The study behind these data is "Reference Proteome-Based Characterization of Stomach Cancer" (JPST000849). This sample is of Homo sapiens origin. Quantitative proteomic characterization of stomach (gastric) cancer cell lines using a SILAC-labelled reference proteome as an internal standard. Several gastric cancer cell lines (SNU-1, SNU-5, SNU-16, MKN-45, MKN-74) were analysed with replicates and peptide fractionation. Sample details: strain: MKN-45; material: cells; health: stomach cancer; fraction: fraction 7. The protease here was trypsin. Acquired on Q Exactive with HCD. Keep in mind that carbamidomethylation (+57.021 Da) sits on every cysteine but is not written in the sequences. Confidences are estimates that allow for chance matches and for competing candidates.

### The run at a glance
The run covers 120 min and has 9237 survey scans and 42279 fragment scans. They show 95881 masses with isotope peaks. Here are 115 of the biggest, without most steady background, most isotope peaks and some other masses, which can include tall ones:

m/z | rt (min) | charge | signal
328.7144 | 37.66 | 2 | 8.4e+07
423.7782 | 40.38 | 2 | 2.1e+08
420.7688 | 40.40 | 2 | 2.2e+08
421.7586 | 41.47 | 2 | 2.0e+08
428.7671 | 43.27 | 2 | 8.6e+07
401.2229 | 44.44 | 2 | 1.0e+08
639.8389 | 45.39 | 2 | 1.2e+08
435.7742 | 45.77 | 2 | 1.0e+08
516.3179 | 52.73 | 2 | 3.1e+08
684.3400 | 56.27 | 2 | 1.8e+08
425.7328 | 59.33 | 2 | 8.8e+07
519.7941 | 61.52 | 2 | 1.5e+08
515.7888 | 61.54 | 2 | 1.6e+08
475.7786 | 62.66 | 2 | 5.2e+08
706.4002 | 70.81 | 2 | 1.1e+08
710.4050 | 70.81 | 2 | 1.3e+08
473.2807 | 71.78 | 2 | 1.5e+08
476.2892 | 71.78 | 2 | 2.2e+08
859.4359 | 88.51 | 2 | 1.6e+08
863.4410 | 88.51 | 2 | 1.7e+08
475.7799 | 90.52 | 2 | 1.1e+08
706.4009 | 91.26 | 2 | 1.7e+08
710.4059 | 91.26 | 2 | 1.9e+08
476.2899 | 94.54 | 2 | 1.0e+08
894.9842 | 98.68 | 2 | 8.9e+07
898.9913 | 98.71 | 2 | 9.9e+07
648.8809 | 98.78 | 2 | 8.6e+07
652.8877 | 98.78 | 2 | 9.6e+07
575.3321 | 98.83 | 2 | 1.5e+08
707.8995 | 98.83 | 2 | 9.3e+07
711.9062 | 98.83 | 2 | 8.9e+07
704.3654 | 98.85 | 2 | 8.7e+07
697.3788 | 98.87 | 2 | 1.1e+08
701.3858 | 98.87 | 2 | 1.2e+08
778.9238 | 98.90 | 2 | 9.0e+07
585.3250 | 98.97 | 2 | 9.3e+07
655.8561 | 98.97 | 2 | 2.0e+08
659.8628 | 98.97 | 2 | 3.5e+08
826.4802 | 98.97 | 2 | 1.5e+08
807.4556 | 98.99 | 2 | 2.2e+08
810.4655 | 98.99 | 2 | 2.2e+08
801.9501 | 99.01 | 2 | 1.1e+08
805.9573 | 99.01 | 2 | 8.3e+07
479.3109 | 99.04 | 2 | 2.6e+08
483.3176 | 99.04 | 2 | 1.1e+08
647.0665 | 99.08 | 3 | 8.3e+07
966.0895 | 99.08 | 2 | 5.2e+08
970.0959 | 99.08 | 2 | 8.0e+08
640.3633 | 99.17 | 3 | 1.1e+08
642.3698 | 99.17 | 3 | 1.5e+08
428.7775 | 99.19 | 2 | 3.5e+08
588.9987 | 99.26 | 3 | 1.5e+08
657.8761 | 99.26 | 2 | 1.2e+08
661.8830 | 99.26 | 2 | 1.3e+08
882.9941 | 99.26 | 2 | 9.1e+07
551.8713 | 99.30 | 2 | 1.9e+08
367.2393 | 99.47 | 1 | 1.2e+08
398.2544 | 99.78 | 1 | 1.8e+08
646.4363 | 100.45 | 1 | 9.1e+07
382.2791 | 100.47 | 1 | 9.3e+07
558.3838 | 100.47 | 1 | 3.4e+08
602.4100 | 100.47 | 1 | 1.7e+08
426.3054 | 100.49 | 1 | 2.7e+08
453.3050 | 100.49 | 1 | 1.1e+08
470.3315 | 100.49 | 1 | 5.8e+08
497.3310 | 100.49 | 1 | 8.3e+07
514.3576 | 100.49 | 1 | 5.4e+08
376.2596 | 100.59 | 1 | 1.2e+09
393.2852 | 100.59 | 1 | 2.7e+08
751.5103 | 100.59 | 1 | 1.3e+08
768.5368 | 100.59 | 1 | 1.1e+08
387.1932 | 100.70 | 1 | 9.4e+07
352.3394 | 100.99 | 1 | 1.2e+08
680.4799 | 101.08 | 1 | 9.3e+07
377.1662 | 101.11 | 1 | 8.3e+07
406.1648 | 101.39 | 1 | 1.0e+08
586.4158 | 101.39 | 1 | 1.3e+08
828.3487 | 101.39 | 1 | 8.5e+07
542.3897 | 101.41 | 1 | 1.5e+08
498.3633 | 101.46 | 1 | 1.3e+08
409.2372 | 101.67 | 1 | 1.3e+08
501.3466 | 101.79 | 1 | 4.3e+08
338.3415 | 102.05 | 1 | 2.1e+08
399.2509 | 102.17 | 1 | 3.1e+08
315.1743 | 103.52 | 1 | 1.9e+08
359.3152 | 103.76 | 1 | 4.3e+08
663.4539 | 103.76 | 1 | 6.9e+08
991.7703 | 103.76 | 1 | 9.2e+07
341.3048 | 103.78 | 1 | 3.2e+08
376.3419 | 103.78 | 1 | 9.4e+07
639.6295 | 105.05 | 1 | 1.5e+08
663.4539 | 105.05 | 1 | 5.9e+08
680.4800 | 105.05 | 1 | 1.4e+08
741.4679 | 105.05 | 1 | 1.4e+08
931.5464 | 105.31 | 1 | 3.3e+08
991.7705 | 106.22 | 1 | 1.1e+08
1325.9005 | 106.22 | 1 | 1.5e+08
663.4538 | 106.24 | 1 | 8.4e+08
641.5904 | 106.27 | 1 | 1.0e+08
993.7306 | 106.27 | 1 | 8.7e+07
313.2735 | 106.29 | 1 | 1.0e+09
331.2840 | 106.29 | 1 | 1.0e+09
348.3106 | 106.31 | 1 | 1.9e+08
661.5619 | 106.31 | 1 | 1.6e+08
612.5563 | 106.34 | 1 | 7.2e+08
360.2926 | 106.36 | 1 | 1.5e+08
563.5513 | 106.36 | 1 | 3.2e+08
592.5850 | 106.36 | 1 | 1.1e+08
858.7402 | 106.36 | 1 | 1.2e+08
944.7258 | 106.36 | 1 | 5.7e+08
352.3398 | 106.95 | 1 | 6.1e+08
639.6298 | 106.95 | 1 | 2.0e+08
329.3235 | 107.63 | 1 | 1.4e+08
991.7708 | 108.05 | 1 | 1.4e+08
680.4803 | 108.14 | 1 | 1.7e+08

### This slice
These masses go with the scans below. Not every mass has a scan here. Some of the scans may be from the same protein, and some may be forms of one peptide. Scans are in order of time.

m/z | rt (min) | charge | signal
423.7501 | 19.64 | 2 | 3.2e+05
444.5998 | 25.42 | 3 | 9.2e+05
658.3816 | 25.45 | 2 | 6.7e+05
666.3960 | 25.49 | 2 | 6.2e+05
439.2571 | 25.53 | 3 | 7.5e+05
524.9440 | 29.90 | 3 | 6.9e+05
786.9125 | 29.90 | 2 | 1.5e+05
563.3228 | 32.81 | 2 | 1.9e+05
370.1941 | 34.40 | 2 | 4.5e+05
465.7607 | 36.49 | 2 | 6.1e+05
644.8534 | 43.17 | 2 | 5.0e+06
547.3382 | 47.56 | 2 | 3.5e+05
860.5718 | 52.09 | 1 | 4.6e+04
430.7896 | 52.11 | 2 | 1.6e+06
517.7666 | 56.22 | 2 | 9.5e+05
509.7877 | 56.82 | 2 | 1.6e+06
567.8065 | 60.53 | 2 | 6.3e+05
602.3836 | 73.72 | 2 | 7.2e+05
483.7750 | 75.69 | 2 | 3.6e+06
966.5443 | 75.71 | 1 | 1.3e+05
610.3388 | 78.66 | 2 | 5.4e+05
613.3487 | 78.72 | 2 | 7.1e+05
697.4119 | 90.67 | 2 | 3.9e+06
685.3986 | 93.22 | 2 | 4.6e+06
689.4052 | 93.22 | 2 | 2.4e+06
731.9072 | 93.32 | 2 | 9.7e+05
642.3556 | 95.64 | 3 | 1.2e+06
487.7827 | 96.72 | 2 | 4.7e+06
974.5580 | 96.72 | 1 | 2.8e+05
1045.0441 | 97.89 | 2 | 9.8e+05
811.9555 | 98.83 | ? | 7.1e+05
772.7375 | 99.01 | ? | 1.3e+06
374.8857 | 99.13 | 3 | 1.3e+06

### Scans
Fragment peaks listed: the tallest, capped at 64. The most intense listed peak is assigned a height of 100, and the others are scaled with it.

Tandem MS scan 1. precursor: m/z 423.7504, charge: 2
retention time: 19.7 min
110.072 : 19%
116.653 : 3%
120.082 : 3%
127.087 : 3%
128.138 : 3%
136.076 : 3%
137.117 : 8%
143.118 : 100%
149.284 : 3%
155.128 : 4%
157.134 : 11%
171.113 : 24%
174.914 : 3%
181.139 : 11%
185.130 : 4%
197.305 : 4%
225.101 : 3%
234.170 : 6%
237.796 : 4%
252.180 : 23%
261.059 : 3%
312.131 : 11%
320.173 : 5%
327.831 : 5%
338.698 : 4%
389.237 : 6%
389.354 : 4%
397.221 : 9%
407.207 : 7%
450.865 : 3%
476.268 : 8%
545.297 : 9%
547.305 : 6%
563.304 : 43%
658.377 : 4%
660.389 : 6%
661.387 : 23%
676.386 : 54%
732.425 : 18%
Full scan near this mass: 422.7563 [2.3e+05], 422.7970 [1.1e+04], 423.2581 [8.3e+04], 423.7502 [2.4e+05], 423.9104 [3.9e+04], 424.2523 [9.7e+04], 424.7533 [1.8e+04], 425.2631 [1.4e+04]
Rank 1: GILSSHPK[Label:13C(6)15N(2)] (confidence 99%)
Labelled peaks:
110.07 imm. H
137.12 y1-H2O
143.12 a2
155.13 y1
171.11 b2
234.17 y2-H2O
252.18 y2
312.13 internal SSH
338.70 y6²⁺
389.24 y3
476.27 y4
545.30 y5-H2O
563.30 y5
658.38 y6-H2O
676.39 y6

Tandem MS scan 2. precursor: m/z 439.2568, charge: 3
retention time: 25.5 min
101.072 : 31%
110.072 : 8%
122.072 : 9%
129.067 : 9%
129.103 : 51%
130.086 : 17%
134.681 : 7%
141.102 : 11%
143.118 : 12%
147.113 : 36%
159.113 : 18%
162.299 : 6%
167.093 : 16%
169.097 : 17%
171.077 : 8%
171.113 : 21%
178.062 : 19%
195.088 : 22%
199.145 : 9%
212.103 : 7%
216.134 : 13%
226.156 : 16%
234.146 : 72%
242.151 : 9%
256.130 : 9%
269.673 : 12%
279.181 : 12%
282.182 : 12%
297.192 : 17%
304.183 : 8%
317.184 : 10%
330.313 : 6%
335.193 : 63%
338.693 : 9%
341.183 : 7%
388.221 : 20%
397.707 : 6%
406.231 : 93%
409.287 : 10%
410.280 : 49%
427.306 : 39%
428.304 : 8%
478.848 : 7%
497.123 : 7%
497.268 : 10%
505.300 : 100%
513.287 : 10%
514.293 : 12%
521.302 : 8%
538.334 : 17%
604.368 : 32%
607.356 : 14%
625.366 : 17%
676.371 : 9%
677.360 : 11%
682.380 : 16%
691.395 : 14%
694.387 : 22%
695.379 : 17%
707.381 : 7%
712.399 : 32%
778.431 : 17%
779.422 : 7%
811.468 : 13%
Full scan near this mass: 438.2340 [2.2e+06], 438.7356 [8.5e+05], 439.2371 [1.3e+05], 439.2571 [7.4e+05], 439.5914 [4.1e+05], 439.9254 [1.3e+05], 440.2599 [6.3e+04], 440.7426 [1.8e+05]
Rank 1: KPALQSSVVATSK (confidence 99%)
Labelled peaks:
101.07 imm. Q
129.10 y1-H2O
130.09 y1-NH3
141.10 internal PA-CO
143.12 internal VA-CO
147.11 y1
169.10 internal PA
171.11 internal VA
199.15 internal VV
216.13 y2-H2O
226.16 b2
234.15 y2
242.15 internal LQ
269.67 b5²⁺
279.18 b3-H2O
282.18 internal PAL
297.19 b3
304.18 b6-H2O²⁺
317.18 y3-H2O
335.19 y3
388.22 y4-H2O
406.23 y4
410.28 b4
505.30 y5
521.30 b5-NH3
538.33 b5
604.37 y6
607.36 b6-H2O
625.37 b6
691.40 y7
694.39 b7-H2O
695.38 b7-NH3
712.40 b7
778.43 y8
811.47 b8

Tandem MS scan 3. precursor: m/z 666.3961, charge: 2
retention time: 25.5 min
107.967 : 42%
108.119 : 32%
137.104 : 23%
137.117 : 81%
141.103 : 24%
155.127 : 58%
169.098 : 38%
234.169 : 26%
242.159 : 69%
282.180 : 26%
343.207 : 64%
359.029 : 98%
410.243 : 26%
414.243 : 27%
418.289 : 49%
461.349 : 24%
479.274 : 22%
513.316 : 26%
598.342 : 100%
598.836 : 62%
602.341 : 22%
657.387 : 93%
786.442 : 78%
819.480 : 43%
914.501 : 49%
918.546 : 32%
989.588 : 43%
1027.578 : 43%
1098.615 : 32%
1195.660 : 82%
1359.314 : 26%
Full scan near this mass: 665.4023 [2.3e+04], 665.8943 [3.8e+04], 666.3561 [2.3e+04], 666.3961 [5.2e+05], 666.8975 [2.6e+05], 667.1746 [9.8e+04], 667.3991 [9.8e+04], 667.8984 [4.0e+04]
Rank 1: K[Label:13C(6)15N(2)]PALQSSVVATSK[Label:13C(6)15N(2)] (confidence 99%)
Labelled peaks:
137.12 y1-H2O
141.10 internal PA-CO
155.13 y1
169.10 internal PA
234.17 b2
242.16 y2
282.18 internal PAL
343.21 y3
410.24 b8²⁺
414.24 y4
418.29 b4
513.32 y5
598.34 y12²⁺
657.39 precursor-H2O²⁺
786.44 y8
819.48 b8
914.50 y9
918.55 b9
989.59 b10
1027.58 y10
1098.62 y11
1195.66 y12

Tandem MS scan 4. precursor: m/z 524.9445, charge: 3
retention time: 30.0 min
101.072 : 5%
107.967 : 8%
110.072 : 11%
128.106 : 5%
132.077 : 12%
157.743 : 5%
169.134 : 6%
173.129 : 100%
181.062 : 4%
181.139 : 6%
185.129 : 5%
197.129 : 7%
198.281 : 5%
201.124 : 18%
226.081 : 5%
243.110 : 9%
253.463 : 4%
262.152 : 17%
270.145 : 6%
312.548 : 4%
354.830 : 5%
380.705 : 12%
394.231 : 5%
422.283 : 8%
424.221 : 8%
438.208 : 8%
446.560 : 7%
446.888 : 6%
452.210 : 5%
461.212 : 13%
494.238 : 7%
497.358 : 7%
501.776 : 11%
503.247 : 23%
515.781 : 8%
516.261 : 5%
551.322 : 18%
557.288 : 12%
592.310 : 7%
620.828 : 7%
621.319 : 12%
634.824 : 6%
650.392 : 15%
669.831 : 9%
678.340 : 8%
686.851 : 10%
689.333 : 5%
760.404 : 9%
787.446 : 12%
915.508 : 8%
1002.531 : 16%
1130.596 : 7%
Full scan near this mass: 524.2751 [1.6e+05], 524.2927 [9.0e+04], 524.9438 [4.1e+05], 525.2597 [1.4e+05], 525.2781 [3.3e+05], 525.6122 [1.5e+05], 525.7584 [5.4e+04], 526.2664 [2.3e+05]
Rank 1: SINQQSGAHVELQR[Label:13C(6)] (confidence 99%)
Labelled peaks:
101.07 imm. Q
110.07 imm. H
173.13 a2
181.14 y1
201.12 b2
243.11 internal NQ
394.23 y6²⁺
422.28 y3
501.78 y9²⁺
503.25 b10-NH3²⁺
551.32 y4
557.29 y10-NH3²⁺
620.83 y11-H2O²⁺
621.32 y11-NH3²⁺
650.39 y5
678.34 y12-NH3²⁺
686.85 y12²⁺
787.45 y6
915.51 y8
1002.53 y9
1130.60 y10

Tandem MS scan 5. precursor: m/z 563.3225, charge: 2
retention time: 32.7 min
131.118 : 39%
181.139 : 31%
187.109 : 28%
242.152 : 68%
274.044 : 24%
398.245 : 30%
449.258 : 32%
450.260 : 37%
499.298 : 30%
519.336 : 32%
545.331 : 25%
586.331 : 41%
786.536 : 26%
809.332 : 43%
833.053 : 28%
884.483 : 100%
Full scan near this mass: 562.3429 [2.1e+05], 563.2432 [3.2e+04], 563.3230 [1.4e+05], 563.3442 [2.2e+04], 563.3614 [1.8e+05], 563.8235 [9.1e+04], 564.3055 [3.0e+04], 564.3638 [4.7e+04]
Rank 1: LQANISTGVSK[Label:13C(6)15N(2)] (confidence 99%)
Labelled peaks:
187.11 internal VS
242.15 b2
398.25 y4
499.30 y5
586.33 y6
884.48 b9

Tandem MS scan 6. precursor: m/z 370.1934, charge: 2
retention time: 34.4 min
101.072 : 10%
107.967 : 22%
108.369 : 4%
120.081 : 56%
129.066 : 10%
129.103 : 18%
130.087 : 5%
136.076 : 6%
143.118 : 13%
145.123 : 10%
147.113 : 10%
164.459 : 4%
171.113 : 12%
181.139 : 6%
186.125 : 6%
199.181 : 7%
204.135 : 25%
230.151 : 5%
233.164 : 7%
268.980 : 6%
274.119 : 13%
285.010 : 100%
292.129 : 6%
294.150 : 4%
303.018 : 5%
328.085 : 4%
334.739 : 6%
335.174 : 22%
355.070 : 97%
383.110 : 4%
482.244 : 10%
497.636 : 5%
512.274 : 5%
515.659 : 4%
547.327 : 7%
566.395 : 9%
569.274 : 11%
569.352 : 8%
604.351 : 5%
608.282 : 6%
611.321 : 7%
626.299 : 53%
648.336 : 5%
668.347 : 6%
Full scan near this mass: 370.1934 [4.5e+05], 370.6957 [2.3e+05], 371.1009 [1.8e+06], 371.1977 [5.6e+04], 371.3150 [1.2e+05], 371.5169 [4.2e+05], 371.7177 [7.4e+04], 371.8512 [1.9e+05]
Rank 1: IGSFMGK (confidence 99%)
Labelled peaks:
120.08 imm. F
129.10 y1-H2O
130.09 y1-NH3
143.12 a2
147.11 y1
171.11 b2
186.13 y2-H2O
204.14 y2
230.15 a3
274.12 internal GSF-H2O
292.13 internal GSF
335.17 y3
482.24 y4
569.27 y5
608.28 y6-H2O
626.30 y6

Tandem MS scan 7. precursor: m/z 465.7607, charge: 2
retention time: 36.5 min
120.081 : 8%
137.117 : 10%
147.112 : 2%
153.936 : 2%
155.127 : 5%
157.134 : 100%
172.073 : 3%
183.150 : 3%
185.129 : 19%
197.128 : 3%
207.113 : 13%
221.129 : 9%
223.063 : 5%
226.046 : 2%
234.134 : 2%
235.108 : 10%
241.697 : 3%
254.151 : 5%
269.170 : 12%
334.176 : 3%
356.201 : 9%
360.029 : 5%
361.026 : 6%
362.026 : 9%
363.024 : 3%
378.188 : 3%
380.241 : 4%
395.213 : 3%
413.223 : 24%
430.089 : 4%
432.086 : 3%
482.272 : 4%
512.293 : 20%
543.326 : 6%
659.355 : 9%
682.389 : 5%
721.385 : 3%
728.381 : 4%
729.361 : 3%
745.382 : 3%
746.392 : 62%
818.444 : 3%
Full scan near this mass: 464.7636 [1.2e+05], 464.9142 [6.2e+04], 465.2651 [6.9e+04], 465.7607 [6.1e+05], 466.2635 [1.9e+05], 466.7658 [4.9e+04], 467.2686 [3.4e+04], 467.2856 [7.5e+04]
Rank 1: AISFVGSNK[Label:13C(6)15N(2)] (confidence 99%)
Labelled peaks:
120.08 imm. F
137.12 y1-H2O
155.13 y1
157.13 a2
185.13 b2
207.11 y4²⁺
235.11 internal SF
254.15 b3-H2O
269.17 y2
334.18 internal SFV
356.20 y3
395.21 y4-H2O
413.22 y4
512.29 y5
659.36 y6
728.38 y7-H2O
729.36 y7-NH3
746.39 y7

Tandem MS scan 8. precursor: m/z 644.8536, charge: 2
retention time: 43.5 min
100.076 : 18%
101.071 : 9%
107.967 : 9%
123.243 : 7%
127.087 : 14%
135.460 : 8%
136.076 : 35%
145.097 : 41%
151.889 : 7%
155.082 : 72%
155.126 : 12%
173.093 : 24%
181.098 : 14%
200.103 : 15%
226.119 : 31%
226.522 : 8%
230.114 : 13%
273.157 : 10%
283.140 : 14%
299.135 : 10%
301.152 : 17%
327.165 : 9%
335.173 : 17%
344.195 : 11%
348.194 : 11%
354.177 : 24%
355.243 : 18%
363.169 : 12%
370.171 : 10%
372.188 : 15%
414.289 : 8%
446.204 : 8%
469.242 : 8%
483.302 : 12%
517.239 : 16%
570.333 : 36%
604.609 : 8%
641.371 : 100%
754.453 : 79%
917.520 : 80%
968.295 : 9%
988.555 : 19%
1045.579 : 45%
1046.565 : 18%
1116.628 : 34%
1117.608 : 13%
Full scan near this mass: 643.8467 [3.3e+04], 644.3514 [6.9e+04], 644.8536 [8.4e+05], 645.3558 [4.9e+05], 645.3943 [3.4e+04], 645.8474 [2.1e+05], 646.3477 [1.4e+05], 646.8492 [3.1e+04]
Rank 1: ATAGAYIASQTVK[Label:13C(6)15N(2)] (confidence 99%)
Labelled peaks:
101.07 imm. Q
136.08 imm. Y
145.10 a2
155.08 b2-H2O
155.13 y1
173.09 b2
200.10 internal AGA
226.12 b3-H2O
230.11 internal QT
273.16 a4
283.14 b4-H2O
301.15 b4
344.20 a5
348.19 internal AYI
354.18 b5-H2O
355.24 y3
363.17 internal AGAY
372.19 b5
483.30 y4
517.24 b6-H2O
570.33 y5
641.37 y6
754.45 y7
917.52 y8
988.56 y9
1045.58 y10

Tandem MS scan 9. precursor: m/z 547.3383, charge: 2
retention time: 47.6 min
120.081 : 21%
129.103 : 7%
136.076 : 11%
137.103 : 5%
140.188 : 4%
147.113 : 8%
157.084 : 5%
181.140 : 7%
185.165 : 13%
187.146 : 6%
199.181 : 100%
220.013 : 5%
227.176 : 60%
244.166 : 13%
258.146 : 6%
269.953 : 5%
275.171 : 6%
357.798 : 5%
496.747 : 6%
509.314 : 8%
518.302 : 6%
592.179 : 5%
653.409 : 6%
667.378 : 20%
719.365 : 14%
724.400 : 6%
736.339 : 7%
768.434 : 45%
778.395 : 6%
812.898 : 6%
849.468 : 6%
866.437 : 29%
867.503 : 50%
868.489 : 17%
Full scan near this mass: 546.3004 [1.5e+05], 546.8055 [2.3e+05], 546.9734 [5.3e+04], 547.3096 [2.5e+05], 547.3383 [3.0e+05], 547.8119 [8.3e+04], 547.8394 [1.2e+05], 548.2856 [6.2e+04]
Rank 1: LIVTGTSIQR[Label:13C(6)] (confidence 99%)
Labelled peaks:
181.14 y1
199.18 a2
227.18 b2
258.15 internal VTG
509.31 y4
667.38 y6
768.43 y7
867.50 y8

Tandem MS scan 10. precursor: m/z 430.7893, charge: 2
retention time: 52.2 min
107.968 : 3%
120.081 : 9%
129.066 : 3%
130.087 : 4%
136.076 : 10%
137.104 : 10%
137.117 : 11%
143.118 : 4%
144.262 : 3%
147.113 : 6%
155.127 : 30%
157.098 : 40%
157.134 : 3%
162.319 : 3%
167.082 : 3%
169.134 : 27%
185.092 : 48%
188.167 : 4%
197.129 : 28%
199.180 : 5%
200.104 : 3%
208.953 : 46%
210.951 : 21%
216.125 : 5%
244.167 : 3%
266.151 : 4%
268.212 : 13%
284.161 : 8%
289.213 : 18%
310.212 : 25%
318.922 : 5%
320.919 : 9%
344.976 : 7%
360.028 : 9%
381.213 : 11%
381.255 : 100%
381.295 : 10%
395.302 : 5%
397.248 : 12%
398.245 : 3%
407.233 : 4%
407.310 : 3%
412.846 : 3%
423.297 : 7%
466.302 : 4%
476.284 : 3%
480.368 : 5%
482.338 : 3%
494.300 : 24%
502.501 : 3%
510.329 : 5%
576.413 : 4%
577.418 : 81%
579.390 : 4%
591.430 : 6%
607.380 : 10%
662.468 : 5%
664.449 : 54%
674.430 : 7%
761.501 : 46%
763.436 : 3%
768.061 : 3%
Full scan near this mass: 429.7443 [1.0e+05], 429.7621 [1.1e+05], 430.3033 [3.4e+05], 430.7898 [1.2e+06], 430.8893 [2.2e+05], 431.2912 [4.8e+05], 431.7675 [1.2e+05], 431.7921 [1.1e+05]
Rank 1: VPSPVLIK[Label:13C(6)15N(2)] (confidence 99%)
Labelled peaks:
137.12 y1-H2O
155.13 y1
157.10 internal PS-CO
167.08 internal PS-H2O
169.13 a2
185.09 internal PS
197.13 b2
266.15 b3-H2O
268.21 y2
284.16 b3
289.21 y5²⁺
310.21 internal PVL
381.21 b4
381.26 y7²⁺
381.30 y3
397.25 internal SPVL
423.30 internal PVLI
480.37 y4
494.30 internal PSPVL
577.42 y5
607.38 internal PSPVLI
664.45 y6
761.50 y7

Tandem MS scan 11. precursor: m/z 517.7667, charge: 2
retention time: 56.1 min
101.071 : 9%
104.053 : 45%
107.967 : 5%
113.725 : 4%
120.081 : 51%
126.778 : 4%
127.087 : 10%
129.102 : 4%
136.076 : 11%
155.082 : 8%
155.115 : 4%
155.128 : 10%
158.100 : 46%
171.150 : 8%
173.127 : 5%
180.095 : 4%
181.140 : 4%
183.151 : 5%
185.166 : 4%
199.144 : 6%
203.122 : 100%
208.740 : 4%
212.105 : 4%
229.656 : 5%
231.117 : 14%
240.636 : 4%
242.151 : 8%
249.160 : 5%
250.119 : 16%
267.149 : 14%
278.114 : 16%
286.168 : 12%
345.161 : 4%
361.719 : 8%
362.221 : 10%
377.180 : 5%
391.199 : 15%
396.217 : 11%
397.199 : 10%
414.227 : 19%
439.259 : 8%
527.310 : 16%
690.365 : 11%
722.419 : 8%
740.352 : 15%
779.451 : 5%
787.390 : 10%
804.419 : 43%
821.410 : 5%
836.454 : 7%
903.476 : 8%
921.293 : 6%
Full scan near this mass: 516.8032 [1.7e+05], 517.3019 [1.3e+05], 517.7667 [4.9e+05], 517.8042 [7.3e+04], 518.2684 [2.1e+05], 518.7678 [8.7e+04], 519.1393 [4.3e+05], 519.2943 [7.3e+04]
Rank 1: MVNYIQMK[Label:13C(6)15N(2)] (confidence 99%)
Labelled peaks:
101.07 imm. Q
104.05 imm. M
136.08 imm. Y
155.13 y1
203.12 a2
231.12 b2
242.15 internal IQ
250.12 internal NY-CO
278.11 internal NY
286.17 y2
345.16 b3
377.18 internal VNY
391.20 internal NYI
396.22 y3-H2O
397.20 y3-NH3
414.23 y3
527.31 y4
690.37 y5
787.39 y6-NH3
804.42 y6
903.48 y7

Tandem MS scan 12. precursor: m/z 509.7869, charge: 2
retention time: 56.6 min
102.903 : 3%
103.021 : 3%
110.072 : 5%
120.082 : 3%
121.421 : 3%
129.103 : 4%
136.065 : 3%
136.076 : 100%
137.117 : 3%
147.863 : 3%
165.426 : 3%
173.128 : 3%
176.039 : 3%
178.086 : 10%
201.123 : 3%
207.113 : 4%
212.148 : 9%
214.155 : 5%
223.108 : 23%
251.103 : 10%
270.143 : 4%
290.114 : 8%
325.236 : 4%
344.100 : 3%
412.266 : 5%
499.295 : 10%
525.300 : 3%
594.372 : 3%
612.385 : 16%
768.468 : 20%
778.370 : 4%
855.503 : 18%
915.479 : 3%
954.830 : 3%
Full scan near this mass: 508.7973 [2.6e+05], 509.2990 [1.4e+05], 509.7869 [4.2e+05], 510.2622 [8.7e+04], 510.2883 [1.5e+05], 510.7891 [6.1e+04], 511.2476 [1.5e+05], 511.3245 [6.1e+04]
Rank 1: YSGVLSSIGK[Label:13C(6)15N(2)] (confidence 99%)
Labelled peaks:
136.08 imm. Y
137.12 y1-H2O
173.13 internal LS-CO
201.12 internal LS
212.15 y2
223.11 a2
251.10 b2
290.11 b3-H2O
325.24 y3
412.27 y4
499.30 y5
594.37 y6-H2O
612.39 y6
768.47 y8
855.50 y9

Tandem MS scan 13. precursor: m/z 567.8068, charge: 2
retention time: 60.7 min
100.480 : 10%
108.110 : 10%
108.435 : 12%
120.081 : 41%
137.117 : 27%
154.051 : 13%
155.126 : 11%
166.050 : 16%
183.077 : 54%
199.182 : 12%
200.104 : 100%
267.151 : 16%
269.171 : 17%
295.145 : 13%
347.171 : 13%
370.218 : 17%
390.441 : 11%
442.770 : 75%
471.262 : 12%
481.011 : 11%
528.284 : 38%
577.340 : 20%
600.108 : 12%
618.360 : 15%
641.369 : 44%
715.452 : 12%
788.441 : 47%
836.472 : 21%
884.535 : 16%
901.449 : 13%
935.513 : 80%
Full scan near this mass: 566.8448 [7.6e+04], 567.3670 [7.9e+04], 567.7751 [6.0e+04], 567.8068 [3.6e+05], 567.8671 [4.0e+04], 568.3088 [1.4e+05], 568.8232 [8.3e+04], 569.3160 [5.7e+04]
Rank 1: AQFFLGTTNK[Label:13C(6)15N(2)] (confidence 99%)
Labelled peaks:
120.08 imm. F
137.12 y1-H2O
155.13 y1
183.08 b2-NH3
200.10 b2
267.15 internal FF-CO
269.17 y2
295.15 internal FF
347.17 b3
370.22 y3
471.26 y4
528.28 y5
641.37 y6
788.44 y7
935.51 y8

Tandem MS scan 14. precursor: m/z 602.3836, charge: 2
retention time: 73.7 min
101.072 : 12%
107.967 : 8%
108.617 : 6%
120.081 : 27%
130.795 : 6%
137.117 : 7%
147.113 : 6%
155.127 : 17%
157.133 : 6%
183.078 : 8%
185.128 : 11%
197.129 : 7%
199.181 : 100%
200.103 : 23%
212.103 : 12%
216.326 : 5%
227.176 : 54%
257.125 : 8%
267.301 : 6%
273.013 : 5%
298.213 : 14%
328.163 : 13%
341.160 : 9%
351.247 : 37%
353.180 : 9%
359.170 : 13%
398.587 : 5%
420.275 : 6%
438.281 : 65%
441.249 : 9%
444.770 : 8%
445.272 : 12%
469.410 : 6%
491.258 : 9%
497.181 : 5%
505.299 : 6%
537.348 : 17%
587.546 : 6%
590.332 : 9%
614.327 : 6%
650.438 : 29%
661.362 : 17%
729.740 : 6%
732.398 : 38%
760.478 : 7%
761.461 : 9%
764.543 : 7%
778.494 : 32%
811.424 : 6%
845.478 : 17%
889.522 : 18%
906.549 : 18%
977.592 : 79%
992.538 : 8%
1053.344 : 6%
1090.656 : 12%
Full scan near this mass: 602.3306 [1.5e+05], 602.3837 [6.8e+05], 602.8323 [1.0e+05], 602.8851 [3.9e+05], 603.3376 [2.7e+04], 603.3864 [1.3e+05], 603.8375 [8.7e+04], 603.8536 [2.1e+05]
Rank 1: LLAQQLVSPVK[Label:13C(6)15N(2)] (confidence 99%)
Labelled peaks:
101.07 imm. Q
137.12 y1-H2O
155.13 y1
157.13 internal LA-CO
185.13 internal LA
197.13 internal PV
199.18 a2
200.10 internal AQ
227.18 b2
257.13 internal QQ
298.21 b3
328.16 internal AQQ
351.25 y3
420.28 y4-H2O
438.28 y4
441.25 internal LAQQ
444.77 y8-H2O²⁺
445.27 y8-NH3²⁺
537.35 y5
650.44 y6
760.48 y7-H2O
761.46 y7-NH3
778.49 y7
889.52 y8-NH3
906.55 y8
977.59 y9
1090.66 y10

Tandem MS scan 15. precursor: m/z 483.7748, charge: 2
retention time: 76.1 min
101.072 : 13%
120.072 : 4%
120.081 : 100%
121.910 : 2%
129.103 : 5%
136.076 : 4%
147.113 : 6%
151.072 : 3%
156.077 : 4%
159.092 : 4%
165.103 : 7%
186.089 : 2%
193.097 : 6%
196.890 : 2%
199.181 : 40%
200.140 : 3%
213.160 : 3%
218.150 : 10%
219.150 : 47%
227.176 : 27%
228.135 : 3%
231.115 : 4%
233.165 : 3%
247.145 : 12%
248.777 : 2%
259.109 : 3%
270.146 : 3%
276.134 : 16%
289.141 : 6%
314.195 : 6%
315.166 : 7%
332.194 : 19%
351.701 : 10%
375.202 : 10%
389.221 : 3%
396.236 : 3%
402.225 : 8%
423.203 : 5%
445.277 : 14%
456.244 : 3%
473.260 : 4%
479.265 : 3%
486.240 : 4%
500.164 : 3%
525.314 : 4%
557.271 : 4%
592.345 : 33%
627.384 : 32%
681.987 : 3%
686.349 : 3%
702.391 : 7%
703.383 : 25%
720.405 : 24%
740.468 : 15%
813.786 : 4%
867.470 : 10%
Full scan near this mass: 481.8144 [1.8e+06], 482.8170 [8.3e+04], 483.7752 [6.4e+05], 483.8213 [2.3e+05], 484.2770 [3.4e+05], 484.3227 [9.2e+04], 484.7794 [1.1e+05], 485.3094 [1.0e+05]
Rank 1: VFQFLNAK (confidence 99%)
Labelled peaks:
101.07 imm. Q
120.08 imm. F
129.10 y1-H2O
147.11 y1
186.09 internal NA
200.14 y2-H2O
218.15 y2
219.15 a2
228.14 internal LN
247.15 b2
276.13 internal FQ
315.17 y3-NH3
332.19 y3
375.20 b3
389.22 internal QFL
423.20 internal FQF
445.28 y4
592.35 y5
703.38 y6-NH3
720.41 y6
867.47 y7

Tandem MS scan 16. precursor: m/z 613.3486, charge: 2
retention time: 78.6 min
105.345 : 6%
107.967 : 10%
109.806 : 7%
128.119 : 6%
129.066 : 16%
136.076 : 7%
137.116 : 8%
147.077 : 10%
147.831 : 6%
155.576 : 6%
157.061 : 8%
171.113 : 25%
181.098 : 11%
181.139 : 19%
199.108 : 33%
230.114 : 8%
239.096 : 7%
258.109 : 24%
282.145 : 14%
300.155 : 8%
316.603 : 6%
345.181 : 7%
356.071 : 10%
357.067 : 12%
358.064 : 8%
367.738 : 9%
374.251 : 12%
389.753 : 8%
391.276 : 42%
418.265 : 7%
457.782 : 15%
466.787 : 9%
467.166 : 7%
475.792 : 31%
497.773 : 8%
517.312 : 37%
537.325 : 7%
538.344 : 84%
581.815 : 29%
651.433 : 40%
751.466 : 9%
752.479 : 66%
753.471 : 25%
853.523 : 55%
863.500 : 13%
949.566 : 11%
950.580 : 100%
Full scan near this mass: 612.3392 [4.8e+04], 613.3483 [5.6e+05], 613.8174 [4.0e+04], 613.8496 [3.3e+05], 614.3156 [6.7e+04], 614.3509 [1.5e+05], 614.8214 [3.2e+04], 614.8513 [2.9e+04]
Rank 1: SSTPTTIFPIR[Label:13C(6)] (confidence 99%)
Labelled peaks:
147.08 a2
157.06 b2-H2O
171.11 internal TP-CO
181.10 internal TP-H2O
181.14 y1
199.11 internal TP
258.11 b3-H2O
282.15 internal TPT-H2O
300.16 internal TPT
367.74 y6-H2O²⁺
374.25 y3-NH3
391.28 y3
418.27 y7-H2O²⁺
466.79 y8-H2O²⁺
475.79 y8²⁺
517.31 y9-H2O²⁺
538.34 y4
651.43 y5
752.48 y6
853.52 y7
950.58 y8

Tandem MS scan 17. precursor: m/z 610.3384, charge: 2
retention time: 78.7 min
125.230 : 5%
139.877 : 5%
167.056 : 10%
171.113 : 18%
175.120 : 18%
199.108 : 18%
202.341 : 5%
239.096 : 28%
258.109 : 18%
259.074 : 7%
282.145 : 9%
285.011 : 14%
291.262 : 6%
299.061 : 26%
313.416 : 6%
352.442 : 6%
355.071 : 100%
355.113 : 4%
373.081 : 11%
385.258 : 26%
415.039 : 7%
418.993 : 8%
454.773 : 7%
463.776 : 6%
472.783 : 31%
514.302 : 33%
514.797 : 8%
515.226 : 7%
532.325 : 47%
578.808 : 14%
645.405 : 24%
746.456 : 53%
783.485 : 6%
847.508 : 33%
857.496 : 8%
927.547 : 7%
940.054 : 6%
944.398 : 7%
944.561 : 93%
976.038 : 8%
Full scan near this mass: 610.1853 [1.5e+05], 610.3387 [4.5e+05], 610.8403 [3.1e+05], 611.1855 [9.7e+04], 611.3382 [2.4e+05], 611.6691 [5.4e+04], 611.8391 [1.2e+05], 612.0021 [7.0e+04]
Relative to scan 16, the neutral mass is about 6.02 Da lighter. Moved by the same mass: scan 16's y1 to 175.12, y3 to 385.26, y4 to 532.33, y5 to 645.41, y6 to 746.46.
Rank 1: SSTPTTIFPIR (confidence 99%)
Labelled peaks:
171.11 internal TP-CO
175.12 y1
199.11 internal TP
258.11 b3-H2O
385.26 y3
463.78 y8-H2O²⁺
472.78 y8²⁺
514.30 y9-H2O²⁺
514.80 y9-NH3²⁺
532.33 y4
645.41 y5
746.46 y6
847.51 y7
944.56 y8

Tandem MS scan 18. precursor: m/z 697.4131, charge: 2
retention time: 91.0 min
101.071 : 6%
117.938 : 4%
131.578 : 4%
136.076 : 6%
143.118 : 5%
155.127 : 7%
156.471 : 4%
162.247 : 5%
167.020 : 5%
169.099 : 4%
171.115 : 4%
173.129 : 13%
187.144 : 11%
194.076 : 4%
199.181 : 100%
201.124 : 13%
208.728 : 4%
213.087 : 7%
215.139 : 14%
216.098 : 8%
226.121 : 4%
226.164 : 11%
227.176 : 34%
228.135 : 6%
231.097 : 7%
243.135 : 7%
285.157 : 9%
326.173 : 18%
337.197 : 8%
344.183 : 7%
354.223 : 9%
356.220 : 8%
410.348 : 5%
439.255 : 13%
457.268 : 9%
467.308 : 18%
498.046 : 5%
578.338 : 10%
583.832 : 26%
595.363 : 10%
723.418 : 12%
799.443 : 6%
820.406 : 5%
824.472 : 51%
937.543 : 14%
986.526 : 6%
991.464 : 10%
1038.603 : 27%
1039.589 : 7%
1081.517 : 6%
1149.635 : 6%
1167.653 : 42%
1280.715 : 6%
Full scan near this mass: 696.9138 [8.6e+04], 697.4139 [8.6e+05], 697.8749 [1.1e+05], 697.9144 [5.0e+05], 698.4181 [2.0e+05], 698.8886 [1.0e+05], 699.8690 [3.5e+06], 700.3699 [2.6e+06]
Rank 1: IIETLTQQLQAK[Label:13C(6)15N(2)] (confidence 99%)
Labelled peaks:
101.07 imm. Q
155.13 y1
187.14 internal TL-CO
199.18 a2
213.09 internal ET-H2O
215.14 internal TL
226.16 y2
227.18 b2
231.10 internal ET
243.14 internal IE
326.17 internal IET-H2O
337.20 y3-NH3
344.18 internal IET
354.22 y3
356.22 b3
439.26 b4-H2O
457.27 b4
467.31 y4
578.34 y5-NH3
595.36 y5
723.42 y6
799.44 b7
824.47 y7
937.54 y8
1038.60 y9
1149.64 y10-H2O
1167.65 y10
1280.72 y11

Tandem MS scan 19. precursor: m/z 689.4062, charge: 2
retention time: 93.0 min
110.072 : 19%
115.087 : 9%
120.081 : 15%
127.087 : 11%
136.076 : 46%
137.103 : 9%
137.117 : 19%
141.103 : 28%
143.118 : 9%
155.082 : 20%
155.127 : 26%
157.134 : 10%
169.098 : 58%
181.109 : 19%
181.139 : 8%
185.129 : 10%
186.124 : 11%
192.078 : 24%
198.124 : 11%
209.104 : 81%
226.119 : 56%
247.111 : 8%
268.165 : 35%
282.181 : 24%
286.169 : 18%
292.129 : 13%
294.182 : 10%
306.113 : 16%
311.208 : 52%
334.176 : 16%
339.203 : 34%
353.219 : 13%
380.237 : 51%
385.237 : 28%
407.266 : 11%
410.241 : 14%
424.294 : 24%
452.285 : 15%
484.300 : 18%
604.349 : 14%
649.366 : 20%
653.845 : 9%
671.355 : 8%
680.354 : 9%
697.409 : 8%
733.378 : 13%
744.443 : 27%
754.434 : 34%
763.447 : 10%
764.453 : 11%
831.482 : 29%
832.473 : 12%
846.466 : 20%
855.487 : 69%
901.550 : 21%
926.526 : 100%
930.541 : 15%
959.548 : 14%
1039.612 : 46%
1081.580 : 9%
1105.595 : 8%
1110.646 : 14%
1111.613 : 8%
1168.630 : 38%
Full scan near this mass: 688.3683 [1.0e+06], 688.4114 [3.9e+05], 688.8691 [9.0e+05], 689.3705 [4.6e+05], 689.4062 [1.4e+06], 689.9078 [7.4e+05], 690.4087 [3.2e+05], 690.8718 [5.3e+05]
Rank 1: LGPALATGNVVVMK[Label:13C(6)15N(2)] (confidence 99%)
Labelled peaks:
137.12 y1-H2O
143.12 a2
155.13 y1
226.12 internal GPA
268.17 b3
282.18 internal PAL
286.17 y2
311.21 a4
339.20 b4
353.22 internal PALA
385.24 y3
424.29 a5
452.29 b5
484.30 y4
604.35 y12²⁺
697.41 y6
754.43 y7
855.49 y8
926.53 y9
1039.61 y10
1110.65 y11

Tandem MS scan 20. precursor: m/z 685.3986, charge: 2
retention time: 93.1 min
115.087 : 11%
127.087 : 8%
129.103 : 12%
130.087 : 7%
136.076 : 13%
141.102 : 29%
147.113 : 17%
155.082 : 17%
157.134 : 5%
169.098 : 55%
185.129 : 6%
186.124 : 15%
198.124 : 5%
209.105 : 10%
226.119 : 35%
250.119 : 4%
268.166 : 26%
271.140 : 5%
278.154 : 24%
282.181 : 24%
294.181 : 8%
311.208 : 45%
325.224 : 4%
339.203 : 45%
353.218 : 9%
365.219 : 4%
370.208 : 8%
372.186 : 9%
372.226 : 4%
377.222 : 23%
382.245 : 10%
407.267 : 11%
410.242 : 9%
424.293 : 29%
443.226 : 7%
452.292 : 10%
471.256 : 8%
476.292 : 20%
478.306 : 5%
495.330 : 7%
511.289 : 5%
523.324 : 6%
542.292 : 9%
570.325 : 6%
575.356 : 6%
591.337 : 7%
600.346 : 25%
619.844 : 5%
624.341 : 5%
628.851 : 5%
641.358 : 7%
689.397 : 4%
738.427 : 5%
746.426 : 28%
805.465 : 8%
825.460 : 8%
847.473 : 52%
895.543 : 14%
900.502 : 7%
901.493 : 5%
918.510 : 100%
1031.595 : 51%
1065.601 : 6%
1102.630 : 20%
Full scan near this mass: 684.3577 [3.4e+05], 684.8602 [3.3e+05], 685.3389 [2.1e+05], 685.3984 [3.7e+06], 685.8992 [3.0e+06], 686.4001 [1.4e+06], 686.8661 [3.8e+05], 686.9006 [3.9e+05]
Compared with scan 19, this peptide measures about 8.02 Da lighter. The peaks in common include that scan's b3, b4 and b5. Moved by the same mass: scan 19's y1 to 147.11, y2 to 278.15, y3 to 377.22, y4 to 476.29, y6 to 689.40.
Rank 1: LGPALATGNVVVMK (confidence 99%)
Labelled peaks:
127.09 internal GP-CO
129.10 y1-H2O
130.09 y1-NH3
141.10 internal PA-CO
147.11 y1
155.08 internal GP
157.13 internal AL-CO
169.10 internal PA
185.13 internal AL
226.12 internal GPA
268.17 b3
271.14 internal GNV
278.15 y2
282.18 internal PAL
311.21 a4
339.20 b4
353.22 internal PALA
370.21 internal GNVV
372.19 internal TGNV
377.22 y3
424.29 a5
452.29 b5
476.29 y4
495.33 a6
511.29 internal PALATG
523.32 b6
575.36 y5
591.34 y12-H2O²⁺
600.35 y12²⁺
628.85 y13²⁺
689.40 y6
746.43 y7
847.47 y8
900.50 y9-H2O
918.51 y9
1031.60 y10
1102.63 y11

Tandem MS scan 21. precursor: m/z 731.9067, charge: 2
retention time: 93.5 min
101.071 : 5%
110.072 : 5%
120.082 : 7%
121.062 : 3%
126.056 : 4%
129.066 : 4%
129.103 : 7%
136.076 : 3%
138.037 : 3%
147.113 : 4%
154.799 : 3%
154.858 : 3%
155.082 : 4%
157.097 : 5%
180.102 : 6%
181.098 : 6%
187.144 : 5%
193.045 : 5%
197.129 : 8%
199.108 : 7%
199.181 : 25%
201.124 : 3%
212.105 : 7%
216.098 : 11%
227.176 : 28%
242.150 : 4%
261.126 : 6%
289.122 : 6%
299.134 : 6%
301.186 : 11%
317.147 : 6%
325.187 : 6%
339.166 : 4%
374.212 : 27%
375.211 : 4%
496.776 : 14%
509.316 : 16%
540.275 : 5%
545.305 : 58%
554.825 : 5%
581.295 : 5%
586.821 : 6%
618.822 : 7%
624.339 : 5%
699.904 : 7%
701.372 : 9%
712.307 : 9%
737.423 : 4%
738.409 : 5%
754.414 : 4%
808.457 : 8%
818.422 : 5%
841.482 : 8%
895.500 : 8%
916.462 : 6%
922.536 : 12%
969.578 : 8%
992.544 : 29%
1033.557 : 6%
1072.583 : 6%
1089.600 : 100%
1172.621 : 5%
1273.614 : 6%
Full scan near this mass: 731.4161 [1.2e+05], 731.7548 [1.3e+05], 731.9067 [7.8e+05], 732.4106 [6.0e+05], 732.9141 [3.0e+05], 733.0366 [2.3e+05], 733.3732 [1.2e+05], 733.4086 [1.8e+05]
Rank 1: IIM[Oxidation]PPSALDQLSR[Label:13C(6)] (confidence 99%)
Labelled peaks:
101.07 imm. Q
199.18 a2
201.12 internal LS
227.18 b2
242.15 internal QL
261.13 internal IM[Oxidation]
374.21 b3
496.78 y9²⁺
509.32 y4
545.31 y10²⁺
581.30 internal PPSALD
586.82 y11-CH4SO²⁺
618.82 y11²⁺
624.34 y5
699.90 precursor-CH4SO²⁺
737.42 y6
808.46 y7
895.50 y8
992.54 y9
1072.58 y10-NH3
1089.60 y10

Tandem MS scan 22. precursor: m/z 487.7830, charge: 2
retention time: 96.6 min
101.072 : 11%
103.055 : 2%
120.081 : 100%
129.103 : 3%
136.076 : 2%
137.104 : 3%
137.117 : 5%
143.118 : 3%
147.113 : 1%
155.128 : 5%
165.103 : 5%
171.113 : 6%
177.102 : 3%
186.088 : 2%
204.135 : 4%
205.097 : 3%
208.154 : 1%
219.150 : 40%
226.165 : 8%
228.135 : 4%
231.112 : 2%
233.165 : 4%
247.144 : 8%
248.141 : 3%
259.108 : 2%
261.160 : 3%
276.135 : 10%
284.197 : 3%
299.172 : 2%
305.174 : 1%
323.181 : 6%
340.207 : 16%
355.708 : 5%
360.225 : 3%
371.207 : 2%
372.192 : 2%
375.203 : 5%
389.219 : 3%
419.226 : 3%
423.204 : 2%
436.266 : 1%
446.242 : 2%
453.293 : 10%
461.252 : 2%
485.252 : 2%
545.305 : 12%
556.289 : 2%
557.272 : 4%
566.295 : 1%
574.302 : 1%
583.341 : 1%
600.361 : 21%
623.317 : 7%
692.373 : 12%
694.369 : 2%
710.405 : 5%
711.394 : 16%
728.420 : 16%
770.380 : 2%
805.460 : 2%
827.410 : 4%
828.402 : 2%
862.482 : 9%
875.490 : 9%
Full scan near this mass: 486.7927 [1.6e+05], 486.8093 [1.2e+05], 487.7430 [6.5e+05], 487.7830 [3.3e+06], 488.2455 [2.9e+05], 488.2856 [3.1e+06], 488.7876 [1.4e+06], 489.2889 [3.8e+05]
Compared with scan 15, this peptide measures about 8.02 Da heavier. Recurring here: scan 15's b2 and b3. Shifted by that mass: scan 15's y1 to 155.13, y2 to 226.17, y3 to 340.21, y4 to 453.29, y5 to 600.36.
Rank 1: VFQFLNAK[Label:13C(6)15N(2)] (confidence 99%)
Labelled peaks:
101.07 imm. Q
120.08 imm. F
137.12 y1-H2O
155.13 y1
186.09 internal NA
208.15 y2-H2O
219.15 a2
226.17 y2
228.14 internal LN
233.17 internal FL-CO
247.14 b2
248.14 internal FQ-CO
261.16 internal FL
276.14 internal FQ
299.17 internal LNA
323.18 y3-NH3
340.21 y3
375.20 b3
389.22 internal QFL
423.20 internal FQF
436.27 y4-NH3
446.24 internal FLNA
453.29 y4
600.36 y5
711.39 y6-NH3
728.42 y6
875.49 y7

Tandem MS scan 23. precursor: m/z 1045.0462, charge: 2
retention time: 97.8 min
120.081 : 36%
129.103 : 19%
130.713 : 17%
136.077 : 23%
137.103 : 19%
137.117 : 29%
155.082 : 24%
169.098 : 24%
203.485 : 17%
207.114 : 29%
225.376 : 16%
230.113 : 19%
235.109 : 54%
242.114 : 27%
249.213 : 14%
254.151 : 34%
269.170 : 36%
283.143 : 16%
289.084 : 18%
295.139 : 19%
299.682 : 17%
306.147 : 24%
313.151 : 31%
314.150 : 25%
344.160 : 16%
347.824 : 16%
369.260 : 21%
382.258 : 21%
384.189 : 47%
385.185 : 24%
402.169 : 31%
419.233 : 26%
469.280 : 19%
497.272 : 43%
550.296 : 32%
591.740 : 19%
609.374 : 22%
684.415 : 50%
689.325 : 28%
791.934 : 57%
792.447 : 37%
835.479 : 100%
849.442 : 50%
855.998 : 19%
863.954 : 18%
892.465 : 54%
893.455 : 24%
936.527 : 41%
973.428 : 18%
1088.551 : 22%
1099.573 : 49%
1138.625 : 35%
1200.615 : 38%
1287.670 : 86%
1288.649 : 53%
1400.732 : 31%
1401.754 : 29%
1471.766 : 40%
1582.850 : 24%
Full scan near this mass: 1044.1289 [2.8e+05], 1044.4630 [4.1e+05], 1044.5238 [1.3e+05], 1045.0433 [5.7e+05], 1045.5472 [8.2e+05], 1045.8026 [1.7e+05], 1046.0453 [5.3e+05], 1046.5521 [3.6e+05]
Rank 1: SFAPGSAALSTYTPENLLNK[Label:13C(6)15N(2)] (confidence 90%)
Labelled peaks:
120.08 imm. F
136.08 imm. Y
137.12 y1-H2O
155.08 internal PG
169.10 internal AP
207.11 a2
230.11 internal SAA
235.11 b2
242.11 internal PGS
269.17 y2
306.15 b3
313.15 internal APGS
382.26 y3
384.19 internal PGSAA
385.19 b4-H2O
497.27 internal PGSAAL
609.37 y5
689.33 b8
835.48 y7
892.47 y17²⁺
936.53 y8
1099.57 y9
1200.62 y10
1287.67 y11
1400.73 y12
1471.77 y13

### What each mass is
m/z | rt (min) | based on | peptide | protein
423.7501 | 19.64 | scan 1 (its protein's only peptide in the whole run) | GILSSHPK[Label:13C(6)15N(2)] | OCIAD1 (rests on one peptide)
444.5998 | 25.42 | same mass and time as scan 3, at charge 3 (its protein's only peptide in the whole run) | K[Label:13C(6)15N(2)]PALQSSVVATSK[Label:13C(6)15N(2)] | PNN (rests on one peptide)
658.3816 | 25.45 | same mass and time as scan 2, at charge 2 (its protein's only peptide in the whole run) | KPALQSSVVATSK | PNN (rests on one peptide)
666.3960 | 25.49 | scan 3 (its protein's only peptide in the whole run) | K[Label:13C(6)15N(2)]PALQSSVVATSK[Label:13C(6)15N(2)] | PNN (rests on one peptide)
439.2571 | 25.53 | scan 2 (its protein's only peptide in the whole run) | KPALQSSVVATSK | PNN (rests on one peptide)
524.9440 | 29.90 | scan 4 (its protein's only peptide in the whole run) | SINQQSGAHVELQR[Label:13C(6)] | FUBP3 (rests on one peptide)
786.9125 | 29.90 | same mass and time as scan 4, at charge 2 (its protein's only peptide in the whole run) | SINQQSGAHVELQR[Label:13C(6)] | FUBP3 (rests on one peptide)
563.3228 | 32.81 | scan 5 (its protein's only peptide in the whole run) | LQANISTGVSK[Label:13C(6)15N(2)] | UTP20 (rests on one peptide)
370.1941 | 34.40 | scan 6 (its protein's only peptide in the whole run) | IGSFMGK | UPK3B (rests on one peptide)
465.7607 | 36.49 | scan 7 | AISFVGSNK[Label:13C(6)15N(2)] | ALDH6A1
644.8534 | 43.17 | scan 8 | ATAGAYIASQTVK[Label:13C(6)15N(2)] | PSMB5
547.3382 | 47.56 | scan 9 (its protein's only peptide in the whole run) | LIVTGTSIQR[Label:13C(6)] | WDR70 (rests on one peptide)
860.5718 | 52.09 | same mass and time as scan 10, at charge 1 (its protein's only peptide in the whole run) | VPSPVLIK[Label:13C(6)15N(2)] | RRP12 (rests on one peptide)
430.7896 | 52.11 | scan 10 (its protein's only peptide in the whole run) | VPSPVLIK[Label:13C(6)15N(2)] | RRP12 (rests on one peptide)
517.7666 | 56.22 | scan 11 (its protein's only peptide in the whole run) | MVNYIQMK[Label:13C(6)15N(2)] | TWF2 (rests on one peptide)
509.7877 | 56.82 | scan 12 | YSGVLSSIGK[Label:13C(6)15N(2)] | MTCH1
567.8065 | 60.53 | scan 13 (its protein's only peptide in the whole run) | AQFFLGTTNK[Label:13C(6)15N(2)] | ARMC1 (rests on one peptide)
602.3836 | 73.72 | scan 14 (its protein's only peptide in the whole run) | LLAQQLVSPVK[Label:13C(6)15N(2)] | MCAT (rests on one peptide)
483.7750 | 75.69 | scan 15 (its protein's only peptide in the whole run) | VFQFLNAK | RPL24 (rests on one peptide)
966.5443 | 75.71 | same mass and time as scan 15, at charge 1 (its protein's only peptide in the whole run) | VFQFLNAK | RPL24 (rests on one peptide)
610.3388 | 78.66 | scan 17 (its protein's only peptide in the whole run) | SSTPTTIFPIR | THOC6 (rests on one peptide)
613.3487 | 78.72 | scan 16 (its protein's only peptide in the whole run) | SSTPTTIFPIR[Label:13C(6)] | THOC6 (rests on one peptide)
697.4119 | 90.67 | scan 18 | IIETLTQQLQAK[Label:13C(6)15N(2)] | PFDN2
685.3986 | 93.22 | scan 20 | LGPALATGNVVVMK | ALDH2
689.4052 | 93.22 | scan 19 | LGPALATGNVVVMK[Label:13C(6)15N(2)] | ALDH2
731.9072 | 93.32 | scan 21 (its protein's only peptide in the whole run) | IIM[Oxidation]PPSALDQLSR[Label:13C(6)] | UFD1 (rests on one peptide)
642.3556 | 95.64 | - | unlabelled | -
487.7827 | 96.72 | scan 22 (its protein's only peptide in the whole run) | VFQFLNAK[Label:13C(6)15N(2)] | RPL24 (rests on one peptide)
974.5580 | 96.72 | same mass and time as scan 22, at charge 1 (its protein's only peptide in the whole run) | VFQFLNAK[Label:13C(6)15N(2)] | RPL24 (rests on one peptide)
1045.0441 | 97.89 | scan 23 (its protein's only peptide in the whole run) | SFAPGSAALSTYTPENLLNK[Label:13C(6)15N(2)] | LRATD2 (rests on one peptide)
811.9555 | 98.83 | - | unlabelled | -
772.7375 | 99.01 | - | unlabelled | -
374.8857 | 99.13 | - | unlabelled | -